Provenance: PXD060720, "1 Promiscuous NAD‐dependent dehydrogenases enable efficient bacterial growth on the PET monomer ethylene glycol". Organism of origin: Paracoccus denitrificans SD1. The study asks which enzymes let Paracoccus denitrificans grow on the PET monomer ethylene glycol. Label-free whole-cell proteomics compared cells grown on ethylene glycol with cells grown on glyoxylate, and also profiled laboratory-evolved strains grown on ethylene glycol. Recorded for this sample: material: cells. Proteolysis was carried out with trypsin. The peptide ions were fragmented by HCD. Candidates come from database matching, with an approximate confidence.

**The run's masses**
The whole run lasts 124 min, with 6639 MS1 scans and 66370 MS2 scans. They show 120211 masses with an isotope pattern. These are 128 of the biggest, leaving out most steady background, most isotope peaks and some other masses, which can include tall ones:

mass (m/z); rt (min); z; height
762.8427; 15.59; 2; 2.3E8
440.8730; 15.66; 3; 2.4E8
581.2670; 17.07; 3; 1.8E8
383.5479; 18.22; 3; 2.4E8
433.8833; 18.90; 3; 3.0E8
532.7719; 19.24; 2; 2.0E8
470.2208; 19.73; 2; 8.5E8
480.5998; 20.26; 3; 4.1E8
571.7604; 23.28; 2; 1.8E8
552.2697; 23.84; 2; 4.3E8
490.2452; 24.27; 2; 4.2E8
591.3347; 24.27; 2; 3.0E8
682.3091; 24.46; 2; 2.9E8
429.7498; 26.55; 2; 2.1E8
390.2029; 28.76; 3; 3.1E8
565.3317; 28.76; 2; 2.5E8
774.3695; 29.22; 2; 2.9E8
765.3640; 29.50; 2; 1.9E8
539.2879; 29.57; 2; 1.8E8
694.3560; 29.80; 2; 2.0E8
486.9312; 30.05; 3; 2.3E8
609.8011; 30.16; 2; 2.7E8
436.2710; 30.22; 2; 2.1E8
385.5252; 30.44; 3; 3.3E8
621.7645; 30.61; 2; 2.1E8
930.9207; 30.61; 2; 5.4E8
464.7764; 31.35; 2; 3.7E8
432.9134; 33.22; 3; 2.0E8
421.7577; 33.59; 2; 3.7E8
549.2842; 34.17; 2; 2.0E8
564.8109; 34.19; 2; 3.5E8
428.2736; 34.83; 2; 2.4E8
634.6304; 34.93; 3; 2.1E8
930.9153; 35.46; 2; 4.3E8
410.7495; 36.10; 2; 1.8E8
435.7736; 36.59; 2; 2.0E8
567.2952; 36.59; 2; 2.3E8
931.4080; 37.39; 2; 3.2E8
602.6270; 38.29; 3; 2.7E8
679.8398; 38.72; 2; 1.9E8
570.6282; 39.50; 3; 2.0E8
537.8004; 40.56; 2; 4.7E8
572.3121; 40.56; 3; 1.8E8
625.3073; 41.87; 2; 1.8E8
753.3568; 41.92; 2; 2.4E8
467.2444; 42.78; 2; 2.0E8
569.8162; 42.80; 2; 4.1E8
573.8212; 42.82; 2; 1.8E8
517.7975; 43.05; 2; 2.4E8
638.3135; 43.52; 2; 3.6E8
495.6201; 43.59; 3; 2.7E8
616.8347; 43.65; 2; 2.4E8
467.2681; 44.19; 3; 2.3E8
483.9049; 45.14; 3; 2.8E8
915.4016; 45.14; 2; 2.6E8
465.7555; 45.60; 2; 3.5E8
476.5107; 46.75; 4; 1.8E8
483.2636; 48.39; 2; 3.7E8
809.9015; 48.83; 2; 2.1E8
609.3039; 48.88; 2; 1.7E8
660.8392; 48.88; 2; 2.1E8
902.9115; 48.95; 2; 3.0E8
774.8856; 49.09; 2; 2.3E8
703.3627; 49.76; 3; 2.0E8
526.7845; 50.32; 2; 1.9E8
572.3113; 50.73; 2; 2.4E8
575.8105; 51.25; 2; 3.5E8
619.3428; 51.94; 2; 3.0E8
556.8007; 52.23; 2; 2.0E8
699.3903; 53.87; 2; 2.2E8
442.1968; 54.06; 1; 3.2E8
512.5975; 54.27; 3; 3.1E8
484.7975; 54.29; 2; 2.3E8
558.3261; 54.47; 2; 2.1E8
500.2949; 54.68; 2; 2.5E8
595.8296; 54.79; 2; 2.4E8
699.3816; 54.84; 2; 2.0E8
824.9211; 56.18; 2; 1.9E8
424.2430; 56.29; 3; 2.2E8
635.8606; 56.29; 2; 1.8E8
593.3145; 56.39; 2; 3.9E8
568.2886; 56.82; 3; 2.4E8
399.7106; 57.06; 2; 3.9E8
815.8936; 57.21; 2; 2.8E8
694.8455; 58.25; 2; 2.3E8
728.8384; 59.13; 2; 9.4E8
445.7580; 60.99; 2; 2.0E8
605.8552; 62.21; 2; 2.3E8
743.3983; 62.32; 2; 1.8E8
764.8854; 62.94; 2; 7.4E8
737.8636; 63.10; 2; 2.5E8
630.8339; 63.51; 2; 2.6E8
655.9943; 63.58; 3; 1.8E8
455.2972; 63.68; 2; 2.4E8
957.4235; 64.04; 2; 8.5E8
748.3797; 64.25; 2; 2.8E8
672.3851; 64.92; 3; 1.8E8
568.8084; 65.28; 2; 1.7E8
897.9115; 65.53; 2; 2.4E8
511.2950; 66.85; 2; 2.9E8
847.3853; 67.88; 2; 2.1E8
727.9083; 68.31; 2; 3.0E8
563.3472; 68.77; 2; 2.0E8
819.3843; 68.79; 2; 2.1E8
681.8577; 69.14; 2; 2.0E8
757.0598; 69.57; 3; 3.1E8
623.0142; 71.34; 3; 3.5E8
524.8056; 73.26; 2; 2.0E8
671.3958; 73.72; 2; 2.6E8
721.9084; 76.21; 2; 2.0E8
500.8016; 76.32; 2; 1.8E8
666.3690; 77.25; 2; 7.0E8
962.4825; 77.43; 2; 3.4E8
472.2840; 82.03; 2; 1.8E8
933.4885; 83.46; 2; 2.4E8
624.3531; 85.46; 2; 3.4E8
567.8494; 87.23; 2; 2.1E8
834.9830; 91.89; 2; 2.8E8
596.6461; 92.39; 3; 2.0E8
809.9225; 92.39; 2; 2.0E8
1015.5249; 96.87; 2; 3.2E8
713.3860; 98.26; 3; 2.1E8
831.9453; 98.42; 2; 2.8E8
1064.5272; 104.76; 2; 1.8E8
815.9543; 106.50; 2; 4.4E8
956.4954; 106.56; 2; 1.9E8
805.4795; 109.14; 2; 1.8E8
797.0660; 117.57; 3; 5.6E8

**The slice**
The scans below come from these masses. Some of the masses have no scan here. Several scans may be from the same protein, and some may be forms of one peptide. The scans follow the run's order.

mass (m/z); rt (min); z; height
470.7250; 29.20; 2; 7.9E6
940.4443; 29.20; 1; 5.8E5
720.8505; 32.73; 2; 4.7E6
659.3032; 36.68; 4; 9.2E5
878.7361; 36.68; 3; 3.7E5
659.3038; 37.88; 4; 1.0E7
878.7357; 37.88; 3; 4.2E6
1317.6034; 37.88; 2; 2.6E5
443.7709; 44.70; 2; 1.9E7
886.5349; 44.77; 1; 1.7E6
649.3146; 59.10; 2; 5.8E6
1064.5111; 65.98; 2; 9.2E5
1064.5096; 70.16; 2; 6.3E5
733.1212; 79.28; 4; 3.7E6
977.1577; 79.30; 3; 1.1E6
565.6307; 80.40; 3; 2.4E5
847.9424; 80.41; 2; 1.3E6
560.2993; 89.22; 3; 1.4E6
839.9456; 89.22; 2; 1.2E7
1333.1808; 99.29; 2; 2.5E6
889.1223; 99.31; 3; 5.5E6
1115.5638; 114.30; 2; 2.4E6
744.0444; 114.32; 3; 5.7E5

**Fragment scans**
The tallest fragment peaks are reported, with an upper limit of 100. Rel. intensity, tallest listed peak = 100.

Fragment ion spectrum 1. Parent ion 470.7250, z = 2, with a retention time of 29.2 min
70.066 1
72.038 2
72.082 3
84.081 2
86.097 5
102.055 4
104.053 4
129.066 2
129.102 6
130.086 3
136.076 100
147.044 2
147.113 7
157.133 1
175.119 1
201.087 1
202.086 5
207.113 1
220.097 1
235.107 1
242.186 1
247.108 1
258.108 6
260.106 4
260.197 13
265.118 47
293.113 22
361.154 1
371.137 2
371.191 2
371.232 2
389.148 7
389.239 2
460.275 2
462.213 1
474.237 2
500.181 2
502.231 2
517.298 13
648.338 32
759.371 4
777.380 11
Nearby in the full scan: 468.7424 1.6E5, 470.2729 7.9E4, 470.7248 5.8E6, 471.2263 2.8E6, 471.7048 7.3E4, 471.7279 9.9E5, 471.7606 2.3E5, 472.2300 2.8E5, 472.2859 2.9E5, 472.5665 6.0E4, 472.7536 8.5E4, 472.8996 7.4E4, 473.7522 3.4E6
Peak identities:
147.113  y1
260.197  y2
389.239  y3
460.275  y4
517.298  y5
648.338  y6
777.380  y7
293.113  b2
129.102  y1-H2O
130.086  y1-NH3
242.186  y2-H2O
371.232  y3-H2O
759.371  y7-H2O
265.118  a2
462.213  p-NH3 2+
129.066  GA internal
201.087  AE internal
258.108  GAE internal
260.106  MGA internal
371.191  GAEL internal
389.148  EMGA internal
84.081  immonium K-NH3
86.097  immonium L/I
102.055  immonium E
104.053  immonium M
136.076  immonium Y
What it could be:
1. YEMGAELK (very high, 99%)
Source protein: YjbH domain-containing protein (Pden_4134, A1B9K4)

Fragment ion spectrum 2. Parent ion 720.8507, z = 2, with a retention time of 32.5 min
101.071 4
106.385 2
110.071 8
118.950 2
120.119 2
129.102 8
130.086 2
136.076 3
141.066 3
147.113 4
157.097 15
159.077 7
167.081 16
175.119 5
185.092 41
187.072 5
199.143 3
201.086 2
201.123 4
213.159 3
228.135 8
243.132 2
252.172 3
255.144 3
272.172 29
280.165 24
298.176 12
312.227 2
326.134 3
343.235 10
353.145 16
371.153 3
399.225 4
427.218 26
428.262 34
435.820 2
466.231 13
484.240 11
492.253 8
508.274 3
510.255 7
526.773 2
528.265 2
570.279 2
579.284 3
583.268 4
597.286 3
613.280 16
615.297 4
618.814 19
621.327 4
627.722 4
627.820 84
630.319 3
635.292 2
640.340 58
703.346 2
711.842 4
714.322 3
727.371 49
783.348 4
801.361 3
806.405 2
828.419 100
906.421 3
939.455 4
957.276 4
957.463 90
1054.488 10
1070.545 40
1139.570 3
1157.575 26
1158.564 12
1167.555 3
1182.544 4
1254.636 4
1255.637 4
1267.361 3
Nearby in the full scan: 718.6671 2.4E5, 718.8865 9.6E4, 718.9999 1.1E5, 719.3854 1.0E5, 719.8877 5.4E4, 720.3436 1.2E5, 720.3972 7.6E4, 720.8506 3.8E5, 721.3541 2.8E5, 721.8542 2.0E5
Peak identities:
175.119  y1
272.172  y2
428.262  y4
640.340  y6
727.371  y7
828.419  y8
957.463  y9
1070.545  y10
1157.575  y11
1254.636  y12
627.820  y12 2+
187.072  b2
371.153  b4
484.240  b5
613.280  b6
714.322  b7
801.361  b8
255.144  y2-NH3
939.455  y9-H2O
526.773  y10-H2O 2+
1139.570  y11-H2O
570.279  y11-H2O 2+
618.814  y12-H2O 2+
353.145  b4-H2O
466.231  b5-H2O
783.348  b8-H2O
159.077  a2
711.842  p-H2O 2+
129.102  GV-CO internal
157.097  GV internal
167.081  PS-H2O internal
185.092  PS internal
201.123  SL internal
243.132  LE internal
280.165  PSL-H2O internal
298.176  PSL internal
427.218  PSLE internal
528.265  PSLET internal
615.297  PSLETS internal
1255.637  y12 iso1
What it could be:
1. ADPSLETSPDGVPR (very high, 99%)
Source protein: YjbH domain-containing protein (Pden_4134, A1B9K4)

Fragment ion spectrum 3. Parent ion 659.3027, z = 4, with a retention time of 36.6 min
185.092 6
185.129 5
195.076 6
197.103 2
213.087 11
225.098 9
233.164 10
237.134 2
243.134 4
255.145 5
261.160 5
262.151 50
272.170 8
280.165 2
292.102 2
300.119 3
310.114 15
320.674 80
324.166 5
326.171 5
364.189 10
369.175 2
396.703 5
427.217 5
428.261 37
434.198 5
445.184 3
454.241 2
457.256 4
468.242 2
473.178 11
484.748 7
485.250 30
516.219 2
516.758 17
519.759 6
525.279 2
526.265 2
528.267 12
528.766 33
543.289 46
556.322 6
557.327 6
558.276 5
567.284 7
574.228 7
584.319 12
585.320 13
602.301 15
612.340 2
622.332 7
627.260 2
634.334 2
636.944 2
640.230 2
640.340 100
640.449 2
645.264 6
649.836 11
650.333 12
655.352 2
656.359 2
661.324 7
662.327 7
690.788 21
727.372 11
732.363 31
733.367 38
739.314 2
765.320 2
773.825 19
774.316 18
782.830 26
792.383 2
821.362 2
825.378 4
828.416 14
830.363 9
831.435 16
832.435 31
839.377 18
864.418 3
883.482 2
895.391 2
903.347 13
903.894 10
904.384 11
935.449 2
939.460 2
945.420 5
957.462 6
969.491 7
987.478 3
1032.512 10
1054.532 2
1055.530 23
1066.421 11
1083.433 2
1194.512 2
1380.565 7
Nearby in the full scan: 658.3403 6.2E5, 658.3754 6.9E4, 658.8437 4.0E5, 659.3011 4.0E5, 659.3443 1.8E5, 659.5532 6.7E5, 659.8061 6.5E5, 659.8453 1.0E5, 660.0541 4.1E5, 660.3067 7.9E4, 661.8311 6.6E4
Against scan 2, the neutral mass is about 1193.49 Da heavier. Shared peaks include scan 2's y2, y4, y6, y7, y8 and y9. Shifted by that mass: scan 2's b2 to 1380.565 (b12 here).
Peak identities:
272.170  y2
428.261  y4
543.289  y5
640.340  y6
320.674  y6 2+
727.372  y7
364.189  y7 2+
828.416  y8
957.462  y9
310.114  b3
473.178  b4
574.228  b5
645.264  b6
903.347  b8
1194.512  b10
1380.565  b12
690.788  b12 2+
739.314  b13 2+
782.830  b14 2+
839.377  b15 2+
903.894  b16 2+
255.145  y2-NH3
525.279  y5-H2O
526.265  y5-NH3
622.332  y6-H2O
939.460  y9-H2O
292.102  b3-H2O
773.825  b14-H2O 2+
830.363  b15-H2O 2+
945.420  b17-H2O 2+
445.184  a4
185.092  PS internal
213.087  DP internal
243.134  LE internal
300.119  DPS internal
369.175  PDGV internal
427.217  PSLE internal
528.267  PSLET internal
What it could be:
1. GDHYTAEEYKADPSLETSPDGVPR (very high, 99%)
Source protein: YjbH domain-containing protein (Pden_4134, A1B9K4)
Probably co-isolated: LFSHVANLGDSR, charge 2, m/z 658.34; its peaks: b2 261.160, y2 262.151, y4 434.198, b4 485.250, b5 584.319, b6 655.352, y6 661.324, y7 732.363, y8 831.435, b10 1054.532

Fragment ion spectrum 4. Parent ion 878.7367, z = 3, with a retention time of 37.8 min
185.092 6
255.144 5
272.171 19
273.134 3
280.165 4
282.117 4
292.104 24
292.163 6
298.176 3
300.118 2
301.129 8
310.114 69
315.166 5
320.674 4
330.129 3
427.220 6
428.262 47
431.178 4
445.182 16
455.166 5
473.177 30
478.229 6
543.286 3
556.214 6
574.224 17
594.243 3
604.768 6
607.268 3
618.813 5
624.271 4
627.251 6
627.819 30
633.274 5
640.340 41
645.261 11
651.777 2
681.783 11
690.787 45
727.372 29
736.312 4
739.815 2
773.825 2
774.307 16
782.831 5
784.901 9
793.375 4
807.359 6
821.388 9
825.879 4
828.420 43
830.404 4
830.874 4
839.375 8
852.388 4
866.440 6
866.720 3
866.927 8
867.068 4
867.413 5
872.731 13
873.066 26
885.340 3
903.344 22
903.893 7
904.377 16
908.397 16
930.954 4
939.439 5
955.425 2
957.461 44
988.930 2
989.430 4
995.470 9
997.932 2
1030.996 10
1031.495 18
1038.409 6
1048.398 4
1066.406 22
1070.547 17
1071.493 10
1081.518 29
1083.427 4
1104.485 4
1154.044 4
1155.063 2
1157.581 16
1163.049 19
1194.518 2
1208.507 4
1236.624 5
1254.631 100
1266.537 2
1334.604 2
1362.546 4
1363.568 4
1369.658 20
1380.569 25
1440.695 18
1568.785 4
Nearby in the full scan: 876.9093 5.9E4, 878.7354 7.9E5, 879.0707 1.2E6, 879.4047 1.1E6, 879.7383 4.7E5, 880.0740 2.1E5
Same neutral mass as scan 3, at another charge. Recurring here: scan 3's y2, y4, y5, y6, y6 2+, y7, y8 and y9.
Peak identities:
272.171  y2
428.262  y4
543.286  y5
640.340  y6
320.674  y6 2+
727.372  y7
828.420  y8
957.461  y9
1070.547  y10
1157.581  y11
1254.631  y12
627.819  y12 2+
1369.658  y13
1440.695  y14
1568.785  y15
784.901  y15 2+
930.954  y17 2+
995.470  y18 2+
1030.996  y19 2+
1081.518  y20 2+
1163.049  y21 2+
821.388  y22 3+
310.114  b3
473.177  b4
574.224  b5
645.261  b6
774.307  b7
903.344  b8
1066.406  b9
633.274  b11 2+
1380.569  b12
690.787  b12 2+
782.831  b14 2+
839.375  b15 2+
903.893  b16 2+
997.932  b18 2+
255.144  y2-NH3
1236.624  y12-H2O
618.813  y12-H2O 2+
1154.044  y21-H2O 2+
292.104  b3-H2O
455.166  b4-H2O
556.214  b5-H2O
627.251  b6-H2O
885.340  b8-H2O
1048.398  b9-H2O
624.271  b11-H2O 2+
1362.546  b12-H2O
681.783  b12-H2O 2+
773.825  b14-H2O 2+
988.930  b18-H2O 2+
282.117  a3
445.182  a4
1038.409  a9
872.731  p-H2O 3+
873.066  p-NH3 3+
185.092  PS internal
273.134  HY-CO internal
280.165  PSL-H2O internal
292.163  YK internal
298.176  PSL internal
300.118  DPS internal
301.129  HY internal
315.166  KAD internal
330.129  AEE internal
427.220  PSLE internal
431.178  TAEE internal
478.229  YKAD internal
989.430  b18-H2O 2+ iso1
1031.495  y19 2+ iso1
What it could be:
1. GDHYTAEEYKADPSLETSPDGVPR (very high, 99%)
Source protein: YjbH domain-containing protein (Pden_4134, A1B9K4)

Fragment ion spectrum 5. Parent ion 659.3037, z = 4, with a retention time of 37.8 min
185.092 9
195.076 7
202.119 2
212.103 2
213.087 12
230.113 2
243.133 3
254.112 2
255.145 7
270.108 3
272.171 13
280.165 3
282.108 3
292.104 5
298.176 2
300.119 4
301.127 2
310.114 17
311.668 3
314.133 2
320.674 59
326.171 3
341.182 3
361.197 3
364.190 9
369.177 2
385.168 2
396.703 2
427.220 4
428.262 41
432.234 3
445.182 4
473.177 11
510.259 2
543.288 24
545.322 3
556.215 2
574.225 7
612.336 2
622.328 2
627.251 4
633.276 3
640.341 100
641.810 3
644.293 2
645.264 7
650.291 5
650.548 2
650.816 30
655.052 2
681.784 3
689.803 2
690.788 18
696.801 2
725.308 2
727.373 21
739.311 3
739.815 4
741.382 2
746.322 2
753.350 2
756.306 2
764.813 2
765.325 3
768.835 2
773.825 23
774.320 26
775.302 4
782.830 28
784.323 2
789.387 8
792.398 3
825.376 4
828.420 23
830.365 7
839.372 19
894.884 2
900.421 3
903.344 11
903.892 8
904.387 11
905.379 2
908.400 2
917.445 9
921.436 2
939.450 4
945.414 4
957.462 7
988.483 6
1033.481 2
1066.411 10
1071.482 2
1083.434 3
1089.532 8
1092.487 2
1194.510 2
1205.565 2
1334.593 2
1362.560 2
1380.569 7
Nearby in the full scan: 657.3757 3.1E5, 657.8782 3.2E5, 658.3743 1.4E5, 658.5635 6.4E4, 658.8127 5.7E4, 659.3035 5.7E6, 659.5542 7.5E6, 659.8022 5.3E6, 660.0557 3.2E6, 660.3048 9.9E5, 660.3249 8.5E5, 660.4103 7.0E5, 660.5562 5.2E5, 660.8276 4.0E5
Same neutral mass as scan 4, at another charge and at about the same time. The peaks in common include scan 4's y2, y4, y5, y6, y6 2+, y7, y8 and y9.
Peak identities:
272.171  y2
428.262  y4
543.288  y5
640.341  y6
320.674  y6 2+
727.373  y7
364.190  y7 2+
828.420  y8
957.462  y9
310.114  b3
473.177  b4
574.225  b5
645.264  b6
903.344  b8
1066.411  b9
1194.510  b10
633.276  b11 2+
1380.569  b12
690.788  b12 2+
739.311  b13 2+
782.830  b14 2+
839.372  b15 2+
903.892  b16 2+
255.145  y2-NH3
622.328  y6-H2O
311.668  y6-H2O 2+
939.450  y9-H2O
292.104  b3-H2O
556.215  b5-H2O
627.251  b6-H2O
314.133  b6-H2O 2+
1362.560  b12-H2O
681.784  b12-H2O 2+
773.825  b14-H2O 2+
830.365  b15-H2O 2+
894.884  b16-H2O 2+
945.414  b17-H2O 2+
445.182  a4
655.052  p-NH3 4+
185.092  PS internal
213.087  DP internal
243.133  LE internal
270.108  PDG internal
280.165  PSL-H2O internal
282.108  DPS-H2O internal
298.176  PSL internal
300.119  DPS internal
301.127  HY internal
369.177  PDGV internal
427.220  PSLE internal
739.815  b13 2+ iso1
904.387  b16 2+ iso1
What it could be:
1. GDHYTAEEYKADPSLETSPDGVPR (very high, 99%)
Source protein: YjbH domain-containing protein (Pden_4134, A1B9K4)
Probably co-isolated: QTTAQEDLAWR, charge 2, m/z 659.82; its peaks: b2 230.113, y2 361.197, y3 432.234, y4 545.322, b7 774.320, y6 789.387, y7 917.445, y8 988.483, y9 1089.532

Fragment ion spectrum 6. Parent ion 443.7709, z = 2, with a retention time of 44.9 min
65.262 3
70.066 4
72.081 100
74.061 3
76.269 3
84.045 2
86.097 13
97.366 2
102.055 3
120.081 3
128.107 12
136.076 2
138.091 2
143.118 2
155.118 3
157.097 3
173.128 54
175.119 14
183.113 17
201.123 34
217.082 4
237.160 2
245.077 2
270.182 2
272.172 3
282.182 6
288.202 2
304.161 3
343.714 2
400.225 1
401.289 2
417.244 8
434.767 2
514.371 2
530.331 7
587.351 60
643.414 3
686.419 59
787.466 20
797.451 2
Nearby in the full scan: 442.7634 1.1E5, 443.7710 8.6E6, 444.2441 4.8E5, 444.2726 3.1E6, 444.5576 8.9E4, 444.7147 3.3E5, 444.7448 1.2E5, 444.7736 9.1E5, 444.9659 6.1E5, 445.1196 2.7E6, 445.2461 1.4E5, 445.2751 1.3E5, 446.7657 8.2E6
Peak identities:
175.119  y1
304.161  y2
417.244  y3
530.331  y4
587.351  y5
686.419  y6
343.714  y6 2+
787.466  y7
201.123  b2
183.113  b2-H2O
282.182  b3-H2O
173.128  a2
434.767  p-H2O 2+
157.097  VG internal
270.182  VGL internal
72.081  immonium V
74.061  immonium T
84.045  immonium E-H2O
86.097  immonium L/I
102.055  immonium E
What it could be:
1. VTVGLLER (very high, 99%)
Source protein: YjbH domain-containing protein (Pden_4134, A1B9K4)

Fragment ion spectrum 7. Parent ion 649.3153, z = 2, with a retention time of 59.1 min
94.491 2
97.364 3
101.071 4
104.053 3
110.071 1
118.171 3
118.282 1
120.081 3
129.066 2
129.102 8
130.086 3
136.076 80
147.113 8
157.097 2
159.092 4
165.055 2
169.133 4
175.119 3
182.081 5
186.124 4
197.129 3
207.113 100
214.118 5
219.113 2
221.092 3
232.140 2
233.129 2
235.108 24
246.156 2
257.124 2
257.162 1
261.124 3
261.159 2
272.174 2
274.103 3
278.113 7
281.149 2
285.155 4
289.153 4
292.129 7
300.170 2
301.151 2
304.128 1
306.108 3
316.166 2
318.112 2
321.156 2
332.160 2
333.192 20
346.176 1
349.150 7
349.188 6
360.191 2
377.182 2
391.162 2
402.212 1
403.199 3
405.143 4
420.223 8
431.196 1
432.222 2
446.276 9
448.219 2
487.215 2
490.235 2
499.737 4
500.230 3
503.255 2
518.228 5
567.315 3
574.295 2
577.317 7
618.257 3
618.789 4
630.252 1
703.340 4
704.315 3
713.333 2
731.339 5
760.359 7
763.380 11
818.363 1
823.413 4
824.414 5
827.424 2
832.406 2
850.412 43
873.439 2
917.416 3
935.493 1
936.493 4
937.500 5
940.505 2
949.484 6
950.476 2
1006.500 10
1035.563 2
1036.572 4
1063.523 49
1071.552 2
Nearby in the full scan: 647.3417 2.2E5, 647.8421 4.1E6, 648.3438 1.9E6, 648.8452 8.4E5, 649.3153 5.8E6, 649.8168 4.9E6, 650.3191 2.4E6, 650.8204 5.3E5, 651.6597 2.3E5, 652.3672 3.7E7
Peak identities:
147.113  y1
333.192  y2
446.276  y3
577.317  y4
763.380  y6
850.412  y7
949.484  y8
1006.500  y9
1063.523  y10
235.108  b2
292.129  b3
349.150  b4
448.219  b5
129.102  y1-H2O
130.086  y1-NH3
316.166  y2-NH3
832.406  y7-H2O
207.113  a2
321.156  a4
420.223  a5
157.097  GV internal
214.118  GGV internal
221.092  YG internal
272.174  LW-CO internal
274.103  SGE internal
278.113  YGG internal
300.170  LW internal
301.151  GGVS internal
318.112  GEM internal
377.182  YGGV internal
405.143  SGEM internal
431.196  GEML internal
104.053  immonium M
136.076  immonium Y
159.092  immonium W
What it could be:
1. AYGGVSGEMLWK (very high, 99%)
Source protein: YjbH domain-containing protein (Pden_4134, A1B9K4)

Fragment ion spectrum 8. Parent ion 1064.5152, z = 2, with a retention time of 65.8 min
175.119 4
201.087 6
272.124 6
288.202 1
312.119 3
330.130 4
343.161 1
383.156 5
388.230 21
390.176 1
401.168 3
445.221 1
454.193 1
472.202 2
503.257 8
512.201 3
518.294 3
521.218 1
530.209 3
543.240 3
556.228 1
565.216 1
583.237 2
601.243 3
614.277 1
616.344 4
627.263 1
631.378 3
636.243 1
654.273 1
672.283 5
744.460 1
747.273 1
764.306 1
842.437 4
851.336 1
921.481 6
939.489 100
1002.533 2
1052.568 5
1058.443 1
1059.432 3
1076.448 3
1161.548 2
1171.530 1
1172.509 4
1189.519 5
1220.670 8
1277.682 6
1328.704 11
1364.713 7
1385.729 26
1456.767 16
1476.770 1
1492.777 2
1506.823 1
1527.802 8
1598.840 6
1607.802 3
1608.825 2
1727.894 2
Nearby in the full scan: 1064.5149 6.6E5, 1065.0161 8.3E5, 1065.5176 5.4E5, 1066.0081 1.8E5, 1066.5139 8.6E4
Peak identities:
175.119  y1
388.230  y4
503.257  y5
616.344  y6
842.437  y8
939.489  y9
1052.568  y10
1220.670  y12
1277.682  y13
1364.713  y14
1492.777  y15
1607.802  y16
390.176  b4
521.218  b5
636.243  b6
764.306  b7
851.336  b8
1076.448  b11
1189.519  b12
921.481  y9-H2O
747.273  b7-NH3
1058.443  b11-H2O
1171.530  b12-H2O
1172.509  b12-NH3
343.161  LN(deam)GG internal
What it could be:
1. AFGNMDQSGPAIPPELN(deam)GGVR (high, 90%)
Source protein: YjbH domain-containing protein (Pden_4134, A1B9K4)

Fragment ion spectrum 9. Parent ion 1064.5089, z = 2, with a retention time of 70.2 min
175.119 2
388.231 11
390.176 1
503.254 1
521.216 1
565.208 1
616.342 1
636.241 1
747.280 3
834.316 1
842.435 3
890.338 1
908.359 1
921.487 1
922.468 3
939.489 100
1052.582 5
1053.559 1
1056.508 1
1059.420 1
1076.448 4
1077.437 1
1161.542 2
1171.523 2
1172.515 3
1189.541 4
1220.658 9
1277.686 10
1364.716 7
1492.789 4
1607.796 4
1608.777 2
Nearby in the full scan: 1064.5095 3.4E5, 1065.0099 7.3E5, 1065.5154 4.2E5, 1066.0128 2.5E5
The same precursor as scan 8, but 4 min later. Shared peaks include that scan's y8, y9, y10, y12, y13, y14, y15 and y16.
Peak identities:
175.119  y1
388.231  y4
503.254  y5
616.342  y6
842.435  y8
939.489  y9
1052.582  y10
1220.658  y12
1277.686  y13
1364.716  y14
1492.789  y15
1607.796  y16
390.176  b4
521.216  b5
636.241  b6
908.359  b9
1076.448  b11
1189.541  b12
921.487  y9-H2O
922.468  y9-NH3
747.280  b7-NH3
834.316  b8-NH3
890.338  b9-H2O
1059.420  b11-NH3
1171.523  b12-H2O
1172.515  b12-NH3
1161.542  a12
What it could be:
1. AFGNMDQSGPAIPPELN(deam)GGVR (very high, 99%)
Source protein: YjbH domain-containing protein (Pden_4134, A1B9K4)

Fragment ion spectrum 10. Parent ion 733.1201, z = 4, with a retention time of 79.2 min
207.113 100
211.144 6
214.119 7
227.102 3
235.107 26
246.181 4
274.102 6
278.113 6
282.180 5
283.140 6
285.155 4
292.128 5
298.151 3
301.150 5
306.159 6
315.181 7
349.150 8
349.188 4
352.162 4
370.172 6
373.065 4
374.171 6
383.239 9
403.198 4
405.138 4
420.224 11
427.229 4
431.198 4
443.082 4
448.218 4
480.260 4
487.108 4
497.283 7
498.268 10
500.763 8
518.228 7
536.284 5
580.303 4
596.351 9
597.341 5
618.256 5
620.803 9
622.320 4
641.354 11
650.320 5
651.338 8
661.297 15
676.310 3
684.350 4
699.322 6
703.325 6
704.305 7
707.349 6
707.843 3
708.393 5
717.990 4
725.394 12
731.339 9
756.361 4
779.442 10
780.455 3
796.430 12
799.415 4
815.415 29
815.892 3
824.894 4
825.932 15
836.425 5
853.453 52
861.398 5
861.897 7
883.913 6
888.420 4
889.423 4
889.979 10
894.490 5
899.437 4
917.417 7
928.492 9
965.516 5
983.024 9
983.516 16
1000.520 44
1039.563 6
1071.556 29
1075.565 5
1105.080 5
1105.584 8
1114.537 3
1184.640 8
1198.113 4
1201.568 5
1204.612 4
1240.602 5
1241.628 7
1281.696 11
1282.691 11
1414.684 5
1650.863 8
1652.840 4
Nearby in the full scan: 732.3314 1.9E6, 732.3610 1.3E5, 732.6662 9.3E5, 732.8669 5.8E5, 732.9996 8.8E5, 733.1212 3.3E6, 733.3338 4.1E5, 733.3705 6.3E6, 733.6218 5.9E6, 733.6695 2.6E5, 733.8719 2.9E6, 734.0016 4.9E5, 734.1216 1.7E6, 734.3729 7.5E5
Against scan 7, this peptide measures about 1631.84 Da heavier. Recurring here: scan 7's b2, b3, b4 and b5.
Peak identities:
246.181  y2
383.239  y3
497.283  y4
596.351  y5
725.394  y6
796.430  y7
853.453  y8
427.229  y8 2+
285.155  y8 3+
1000.520  y9
500.763  y9 2+
1071.556  y10
536.284  y10 2+
1184.640  y11
1281.696  y12
641.354  y12 2+
1650.863  y16
825.932  y16 2+
889.979  y17 2+
983.024  y18 2+
1039.563  y19 2+
1105.080  y20 2+
1198.113  y22 2+
1241.628  y23 2+
235.107  b2
292.128  b3
349.150  b4
448.218  b5
824.894  b16 2+
480.260  y4-NH3
836.425  y8-NH3
815.892  b16-H2O 2+
207.113  a2
420.224  a5
211.144  PL internal
214.119  VN internal
274.102  SGE internal
278.113  YGG internal
282.180  PLA internal
283.140  PAN internal
301.150  GGVS internal
315.181  WK internal
370.172  PANS internal
374.171  EML internal
431.198  GEML internal
1105.584  y20 2+ iso1
1282.691  y12 iso1
What it could be:
1. AYGGVSGEMLWKPANSPLAFGAEVNHVK (very high, 99%)
Source protein: YjbH domain-containing protein (Pden_4134, A1B9K4)

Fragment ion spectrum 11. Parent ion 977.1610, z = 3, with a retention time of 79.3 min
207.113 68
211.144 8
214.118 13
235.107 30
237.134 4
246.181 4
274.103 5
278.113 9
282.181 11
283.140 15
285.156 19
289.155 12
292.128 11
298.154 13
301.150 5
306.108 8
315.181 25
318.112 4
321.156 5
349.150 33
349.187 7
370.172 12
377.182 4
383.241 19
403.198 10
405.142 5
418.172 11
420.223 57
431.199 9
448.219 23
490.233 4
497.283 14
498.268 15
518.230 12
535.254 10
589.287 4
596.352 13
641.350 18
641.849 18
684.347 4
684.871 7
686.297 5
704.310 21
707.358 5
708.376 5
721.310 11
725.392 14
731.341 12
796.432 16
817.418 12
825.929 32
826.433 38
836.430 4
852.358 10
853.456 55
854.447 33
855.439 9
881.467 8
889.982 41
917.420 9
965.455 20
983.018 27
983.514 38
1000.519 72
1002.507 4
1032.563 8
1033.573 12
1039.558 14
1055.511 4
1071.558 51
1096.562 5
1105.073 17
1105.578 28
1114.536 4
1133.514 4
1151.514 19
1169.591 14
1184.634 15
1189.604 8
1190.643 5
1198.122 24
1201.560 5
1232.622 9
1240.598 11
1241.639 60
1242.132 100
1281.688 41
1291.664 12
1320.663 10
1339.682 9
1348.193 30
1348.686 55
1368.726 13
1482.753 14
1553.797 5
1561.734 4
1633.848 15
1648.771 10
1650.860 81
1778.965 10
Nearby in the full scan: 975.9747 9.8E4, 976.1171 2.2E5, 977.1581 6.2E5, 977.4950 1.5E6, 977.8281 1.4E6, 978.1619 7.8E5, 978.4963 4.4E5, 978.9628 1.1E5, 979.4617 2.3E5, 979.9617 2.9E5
Same neutral mass as scan 10, at another charge and at about the same time. Recurring here: scan 10's y16, y16 2+, y17 2+, y18 2+, y19 2+, y20 2+, y22 2+ and y23 2+.
Peak identities:
246.181  y2
383.241  y3
497.283  y4
596.352  y5
725.392  y6
796.432  y7
853.456  y8
1000.519  y9
1071.558  y10
1184.634  y11
1281.688  y12
641.350  y12 2+
1368.726  y13
684.871  y13 2+
1482.753  y14
1553.797  y15
1650.860  y16
825.929  y16 2+
1778.965  y17
889.982  y17 2+
983.018  y18 2+
1039.558  y19 2+
1105.073  y20 2+
1169.591  y21 2+
1198.122  y22 2+
1241.639  y23 2+
1348.193  y26 2+
235.107  b2
292.128  b3
349.150  b4
448.219  b5
535.254  b6
721.310  b8
852.358  b9
965.455  b10
1151.514  b11
1561.734  b15
1648.771  b16
708.376  y6-NH3
836.430  y8-NH3
983.514  y9-NH3
1633.848  y16-NH3
817.418  y16-NH3 2+
881.467  y17-NH3 2+
1096.562  y20-NH3 2+
1189.604  y22-NH3 2+
1232.622  y23-H2O 2+
1339.682  y26-NH3 2+
1133.514  b11-H2O
207.113  a2
321.156  a4
420.223  a5
211.144  PL internal
214.118  VN internal
237.134  HV internal
274.103  SGE internal
278.113  YGG internal
282.181  PLA internal
283.140  PAN internal
301.150  GGVS internal
315.181  WK internal
318.112  GEM internal
370.172  PANS internal
377.182  YGGV internal
405.142  SGEM internal
641.849  y12 2+ iso1
826.433  y16 2+ iso1
1105.578  y20 2+ iso1
1242.132  y23 2+ iso1
1348.686  y26 2+ iso1
What it could be:
1. AYGGVSGEMLWKPANSPLAFGAEVNHVK (very high, 99%)
Source protein: YjbH domain-containing protein (Pden_4134, A1B9K4)

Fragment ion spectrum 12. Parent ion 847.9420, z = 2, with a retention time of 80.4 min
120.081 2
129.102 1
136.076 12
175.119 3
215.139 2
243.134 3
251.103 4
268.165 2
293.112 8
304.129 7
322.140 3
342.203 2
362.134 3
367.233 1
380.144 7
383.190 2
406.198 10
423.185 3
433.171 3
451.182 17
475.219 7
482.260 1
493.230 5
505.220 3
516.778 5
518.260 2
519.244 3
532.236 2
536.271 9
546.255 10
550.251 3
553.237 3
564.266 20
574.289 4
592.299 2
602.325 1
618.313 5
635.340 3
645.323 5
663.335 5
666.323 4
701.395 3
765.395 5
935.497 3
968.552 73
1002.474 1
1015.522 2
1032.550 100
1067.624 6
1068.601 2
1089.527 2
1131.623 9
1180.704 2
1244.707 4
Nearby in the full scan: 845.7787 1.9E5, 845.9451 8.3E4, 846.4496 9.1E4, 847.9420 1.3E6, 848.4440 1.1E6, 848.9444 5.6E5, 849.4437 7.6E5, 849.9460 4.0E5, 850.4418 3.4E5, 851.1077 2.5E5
Peak identities:
175.119  y1
553.237  y5
666.323  y6
765.395  y7
935.497  y9
1032.550  y10
516.778  y10 2+
1131.623  y11
1244.707  y12
322.140  b3
451.182  b4
564.266  b5
663.335  b6
602.325  y6-CH4SO
701.395  y7-CH4SO
968.552  y10-CH4SO
1015.522  y10-NH3
1067.624  y11-CH4SO
1180.704  y12-CH4SO
304.129  b3-H2O
433.171  b4-H2O
546.255  b5-H2O
645.323  b6-H2O
423.185  a4
536.271  a5
635.340  a6
215.139  EL-CO internal
243.134  EL internal
251.103  SY internal
268.165  PGL internal
293.112  YE internal
342.203  ELV internal
362.134  SYE-H2O internal
367.233  LVPG internal
380.144  SYE internal
406.198  YEL internal
493.230  SYEL internal
136.076  immonium Y
What it could be:
1. ASYELVPGLVLSGSM(ox)R (very high, 99%)
Source protein: YjbH domain-containing protein (Pden_4134, A1B9K4)

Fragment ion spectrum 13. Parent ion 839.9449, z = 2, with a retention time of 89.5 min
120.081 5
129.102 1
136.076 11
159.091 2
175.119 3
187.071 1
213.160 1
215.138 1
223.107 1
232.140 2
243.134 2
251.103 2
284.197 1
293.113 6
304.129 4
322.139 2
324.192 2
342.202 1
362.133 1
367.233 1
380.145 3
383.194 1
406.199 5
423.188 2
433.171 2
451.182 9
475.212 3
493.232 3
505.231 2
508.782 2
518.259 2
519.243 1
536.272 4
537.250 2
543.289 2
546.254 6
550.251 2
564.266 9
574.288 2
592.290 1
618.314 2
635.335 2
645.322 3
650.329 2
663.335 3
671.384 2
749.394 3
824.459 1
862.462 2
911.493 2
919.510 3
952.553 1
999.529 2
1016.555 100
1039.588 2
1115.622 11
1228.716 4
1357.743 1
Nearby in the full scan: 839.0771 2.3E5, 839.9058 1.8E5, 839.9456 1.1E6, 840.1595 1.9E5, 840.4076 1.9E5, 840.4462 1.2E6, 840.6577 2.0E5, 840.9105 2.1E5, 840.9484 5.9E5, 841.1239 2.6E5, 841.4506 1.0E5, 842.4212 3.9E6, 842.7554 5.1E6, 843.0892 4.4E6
Relative to scan 12, the neutral mass is about 15.99 Da lighter. The peaks in common include scan 12's b3, b4, b5, b6 and y1. Shifted by that mass: that scan's y5 to 537.250, y6 to 650.329, y7 to 749.394, y9 to 919.510, y10 to 1016.555.
Peak identities:
175.119  y1
537.250  y5
650.329  y6
749.394  y7
919.510  y9
1016.555  y10
508.782  y10 2+
1115.622  y11
1228.716  y12
1357.743  y13
322.139  b3
451.182  b4
564.266  b5
663.335  b6
999.529  y10-NH3
304.129  b3-H2O
433.171  b4-H2O
546.254  b5-H2O
645.322  b6-H2O
423.188  a4
536.272  a5
635.335  a6
213.160  LV internal
215.138  EL-CO internal
223.107  SY-CO internal
243.134  EL internal
251.103  SY internal
293.113  YE internal
324.192  ELV-H2O internal
342.202  ELV internal
362.133  SYE-H2O internal
367.233  LVPG internal
380.145  SYE internal
406.199  YEL internal
493.232  SYEL internal
136.076  immonium Y
What it could be:
1. ASYELVPGLVLSGSMR (very high, 99%)
Source protein: YjbH domain-containing protein (Pden_4134, A1B9K4)

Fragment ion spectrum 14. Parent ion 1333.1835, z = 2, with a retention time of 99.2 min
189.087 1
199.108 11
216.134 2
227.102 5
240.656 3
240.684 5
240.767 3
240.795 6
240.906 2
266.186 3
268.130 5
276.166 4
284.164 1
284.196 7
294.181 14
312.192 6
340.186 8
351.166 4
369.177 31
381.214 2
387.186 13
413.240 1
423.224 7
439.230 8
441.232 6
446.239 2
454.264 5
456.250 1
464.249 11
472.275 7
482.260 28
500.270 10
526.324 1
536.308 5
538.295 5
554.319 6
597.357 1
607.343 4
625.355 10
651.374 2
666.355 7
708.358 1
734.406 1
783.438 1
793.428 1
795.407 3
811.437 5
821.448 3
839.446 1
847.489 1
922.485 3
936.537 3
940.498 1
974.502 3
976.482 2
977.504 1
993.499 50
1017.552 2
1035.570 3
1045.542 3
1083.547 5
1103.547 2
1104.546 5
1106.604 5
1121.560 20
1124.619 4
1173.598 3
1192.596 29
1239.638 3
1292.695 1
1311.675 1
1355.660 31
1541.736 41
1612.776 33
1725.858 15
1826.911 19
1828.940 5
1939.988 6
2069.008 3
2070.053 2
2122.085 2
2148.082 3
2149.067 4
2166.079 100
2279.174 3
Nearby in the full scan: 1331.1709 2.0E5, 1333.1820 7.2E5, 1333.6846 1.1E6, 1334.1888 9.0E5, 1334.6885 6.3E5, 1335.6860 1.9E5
Peak identities:
276.166  y2
439.230  y3
538.295  y4
666.355  y5
795.407  y6
993.499  y8
1121.560  y9
1192.596  y10
1355.660  y11
1541.736  y12
1612.776  y13
1725.858  y14
1826.911  y15
1939.988  y16
2166.079  y18
1083.547  y18 2+
2279.174  y19
189.087  b2
387.186  b4
500.270  b5
839.446  b8
940.498  b9
1124.619  b11
976.482  y8-NH3
1103.547  y9-H2O
2148.082  y18-H2O
2149.067  y18-NH3
268.130  b3-H2O
369.177  b4-H2O
482.260  b5-H2O
708.358  b7-H2O
821.448  b8-H2O
922.485  b9-H2O
1035.570  b10-H2O
1106.604  b11-H2O
1292.695  b12-H2O
472.275  a5
199.108  PT internal
227.102  PE internal
294.181  PTI-H2O internal
312.192  PTI internal
340.186  IPE internal
441.232  TIPE internal
554.319  PELTL internal
625.355  PELTLA internal
651.374  PTIPEL internal
What it could be:
1. TSPTIPELTLAWYAQPTEQVYTR (very high, 99%)
Source protein: YjbH domain-containing protein (Pden_4134, A1B9K4)

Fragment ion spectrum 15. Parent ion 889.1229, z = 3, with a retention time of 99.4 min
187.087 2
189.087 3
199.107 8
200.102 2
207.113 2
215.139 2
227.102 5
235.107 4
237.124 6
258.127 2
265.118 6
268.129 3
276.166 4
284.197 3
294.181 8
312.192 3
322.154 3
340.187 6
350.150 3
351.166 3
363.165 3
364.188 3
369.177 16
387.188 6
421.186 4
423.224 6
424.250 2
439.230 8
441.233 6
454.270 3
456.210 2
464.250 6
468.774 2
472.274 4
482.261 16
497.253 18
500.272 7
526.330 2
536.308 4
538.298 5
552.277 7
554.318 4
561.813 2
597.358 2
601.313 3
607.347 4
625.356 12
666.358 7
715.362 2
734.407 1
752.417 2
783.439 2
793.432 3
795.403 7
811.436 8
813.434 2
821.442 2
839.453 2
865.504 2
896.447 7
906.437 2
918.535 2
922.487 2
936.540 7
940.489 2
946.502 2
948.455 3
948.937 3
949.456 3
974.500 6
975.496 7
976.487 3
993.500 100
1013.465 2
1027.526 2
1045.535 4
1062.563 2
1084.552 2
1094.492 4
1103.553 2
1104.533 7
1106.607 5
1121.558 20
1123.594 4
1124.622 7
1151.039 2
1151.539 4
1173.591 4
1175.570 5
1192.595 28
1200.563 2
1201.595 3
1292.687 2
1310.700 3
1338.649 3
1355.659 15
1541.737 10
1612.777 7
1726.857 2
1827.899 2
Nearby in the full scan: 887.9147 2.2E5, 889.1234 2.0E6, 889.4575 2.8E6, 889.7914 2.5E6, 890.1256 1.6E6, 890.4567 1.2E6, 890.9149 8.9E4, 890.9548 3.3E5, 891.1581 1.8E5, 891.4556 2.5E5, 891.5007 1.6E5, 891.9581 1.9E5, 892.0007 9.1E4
Same neutral mass as scan 14, in a different charge state and at about the same time. The peaks in common include that scan's y5, y6, y8, y9, y10, y11, y12 and y13.
Peak identities:
276.166  y2
439.230  y3
538.298  y4
666.358  y5
795.403  y6
896.447  y7
993.500  y8
497.253  y8 2+
1121.558  y9
1192.595  y10
1355.659  y11
1541.737  y12
1612.777  y13
189.087  b2
387.188  b4
500.272  b5
839.453  b8
1124.622  b11
1310.700  b12
975.496  y8-H2O
1103.553  y9-H2O
1104.533  y9-NH3
552.277  y9-H2O 2+
1175.570  y10-NH3
268.129  b3-H2O
369.177  b4-H2O
482.261  b5-H2O
821.442  b8-H2O
922.487  b9-H2O
1106.607  b11-H2O
1292.687  b12-H2O
472.274  a5
199.107  PT internal
200.102  AQ internal
207.113  YA-CO internal
215.139  TI internal
227.102  PE internal
235.107  YA internal
237.124  YT-CO internal
265.118  YT internal
294.181  PTI-H2O internal
312.192  PTI internal
322.154  WY-CO internal
340.187  IPE internal
350.150  WY internal
363.165  YAQ internal
364.188  VYT internal
421.186  AWY internal
441.233  TIPE internal
456.210  QPTE internal
554.318  PELTL internal
625.356  PELTLA internal
What it could be:
1. TSPTIPELTLAWYAQPTEQVYTR (very high, 99%)
Source protein: YjbH domain-containing protein (Pden_4134, A1B9K4)

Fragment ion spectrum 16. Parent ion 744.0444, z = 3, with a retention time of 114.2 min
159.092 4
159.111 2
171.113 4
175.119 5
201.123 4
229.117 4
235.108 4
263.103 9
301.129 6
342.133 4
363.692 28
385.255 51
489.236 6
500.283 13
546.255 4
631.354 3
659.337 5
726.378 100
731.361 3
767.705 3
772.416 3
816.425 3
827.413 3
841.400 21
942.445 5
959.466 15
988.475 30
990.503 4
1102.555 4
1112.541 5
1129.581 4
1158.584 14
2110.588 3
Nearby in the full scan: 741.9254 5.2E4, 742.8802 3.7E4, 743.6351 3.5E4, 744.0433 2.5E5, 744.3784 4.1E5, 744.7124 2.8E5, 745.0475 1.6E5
Peak identities:
175.119  y1
385.255  y3
500.283  y4
726.378  y6
363.692  y6 2+
841.400  y7
988.475  y8
1158.584  y10
301.129  b2
731.361  b6
959.466  b8
1129.581  b10
827.413  b7-NH3
942.445  b8-NH3
1112.541  b10-NH3
171.113  LG internal
201.123  LD-CO internal
229.117  LD internal
235.108  FD-CO internal
263.103  FD internal
489.236  PYLD internal
659.337  PYLDIG internal
159.092  immonium W
What it could be:
1. WNLGPYLDIGLFDPEDPLR (very high, 99%)
Source protein: YjbH domain-containing protein (Pden_4134, A1B9K4)

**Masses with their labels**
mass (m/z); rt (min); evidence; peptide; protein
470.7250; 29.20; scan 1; YEMGAELK; YjbH domain-containing protein (A1B9K4)
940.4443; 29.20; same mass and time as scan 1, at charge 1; YEMGAELK; YjbH domain-containing protein (A1B9K4)
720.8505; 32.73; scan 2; ADPSLETSPDGVPR; YjbH domain-containing protein (A1B9K4)
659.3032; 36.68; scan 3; GDHYTAEEYKADPSLETSPDGVPR; YjbH domain-containing protein (A1B9K4)
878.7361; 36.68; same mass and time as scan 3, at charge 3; GDHYTAEEYKADPSLETSPDGVPR; YjbH domain-containing protein (A1B9K4)
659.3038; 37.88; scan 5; GDHYTAEEYKADPSLETSPDGVPR; YjbH domain-containing protein (A1B9K4)
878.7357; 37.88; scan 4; GDHYTAEEYKADPSLETSPDGVPR; YjbH domain-containing protein (A1B9K4)
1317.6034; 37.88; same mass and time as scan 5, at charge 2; GDHYTAEEYKADPSLETSPDGVPR; YjbH domain-containing protein (A1B9K4)
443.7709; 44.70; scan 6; VTVGLLER; YjbH domain-containing protein (A1B9K4)
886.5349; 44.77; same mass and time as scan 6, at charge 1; VTVGLLER; YjbH domain-containing protein (A1B9K4)
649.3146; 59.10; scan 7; AYGGVSGEMLWK; YjbH domain-containing protein (A1B9K4)
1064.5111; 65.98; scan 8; AFGNMDQSGPAIPPELN(deam)GGVR; YjbH domain-containing protein (A1B9K4)
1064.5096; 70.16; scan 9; AFGNMDQSGPAIPPELN(deam)GGVR; YjbH domain-containing protein (A1B9K4)
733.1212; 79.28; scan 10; AYGGVSGEMLWKPANSPLAFGAEVNHVK; YjbH domain-containing protein (A1B9K4)
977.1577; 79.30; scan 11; AYGGVSGEMLWKPANSPLAFGAEVNHVK; YjbH domain-containing protein (A1B9K4)
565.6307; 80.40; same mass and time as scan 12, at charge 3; ASYELVPGLVLSGSM(ox)R; YjbH domain-containing protein (A1B9K4)
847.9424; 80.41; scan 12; ASYELVPGLVLSGSM(ox)R; YjbH domain-containing protein (A1B9K4)
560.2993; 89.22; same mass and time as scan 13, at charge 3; ASYELVPGLVLSGSMR; YjbH domain-containing protein (A1B9K4)
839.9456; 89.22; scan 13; ASYELVPGLVLSGSMR; YjbH domain-containing protein (A1B9K4)
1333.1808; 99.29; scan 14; TSPTIPELTLAWYAQPTEQVYTR; YjbH domain-containing protein (A1B9K4)
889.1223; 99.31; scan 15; TSPTIPELTLAWYAQPTEQVYTR; YjbH domain-containing protein (A1B9K4)
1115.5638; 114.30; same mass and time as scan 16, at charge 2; WNLGPYLDIGLFDPEDPLR; YjbH domain-containing protein (A1B9K4)
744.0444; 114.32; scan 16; WNLGPYLDIGLFDPEDPLR; YjbH domain-containing protein (A1B9K4)

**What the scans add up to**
- Scans 1, 2, 3, 4, 5, 6, 7, 8, 9, 10, 11, 12, 13, 14, 15 and 16: 10 peptides of YjbH domain-containing protein (Pden_4134, A1B9K4). These scans cover residues 429-471, 474-518 and 530-588 of its 731 residues.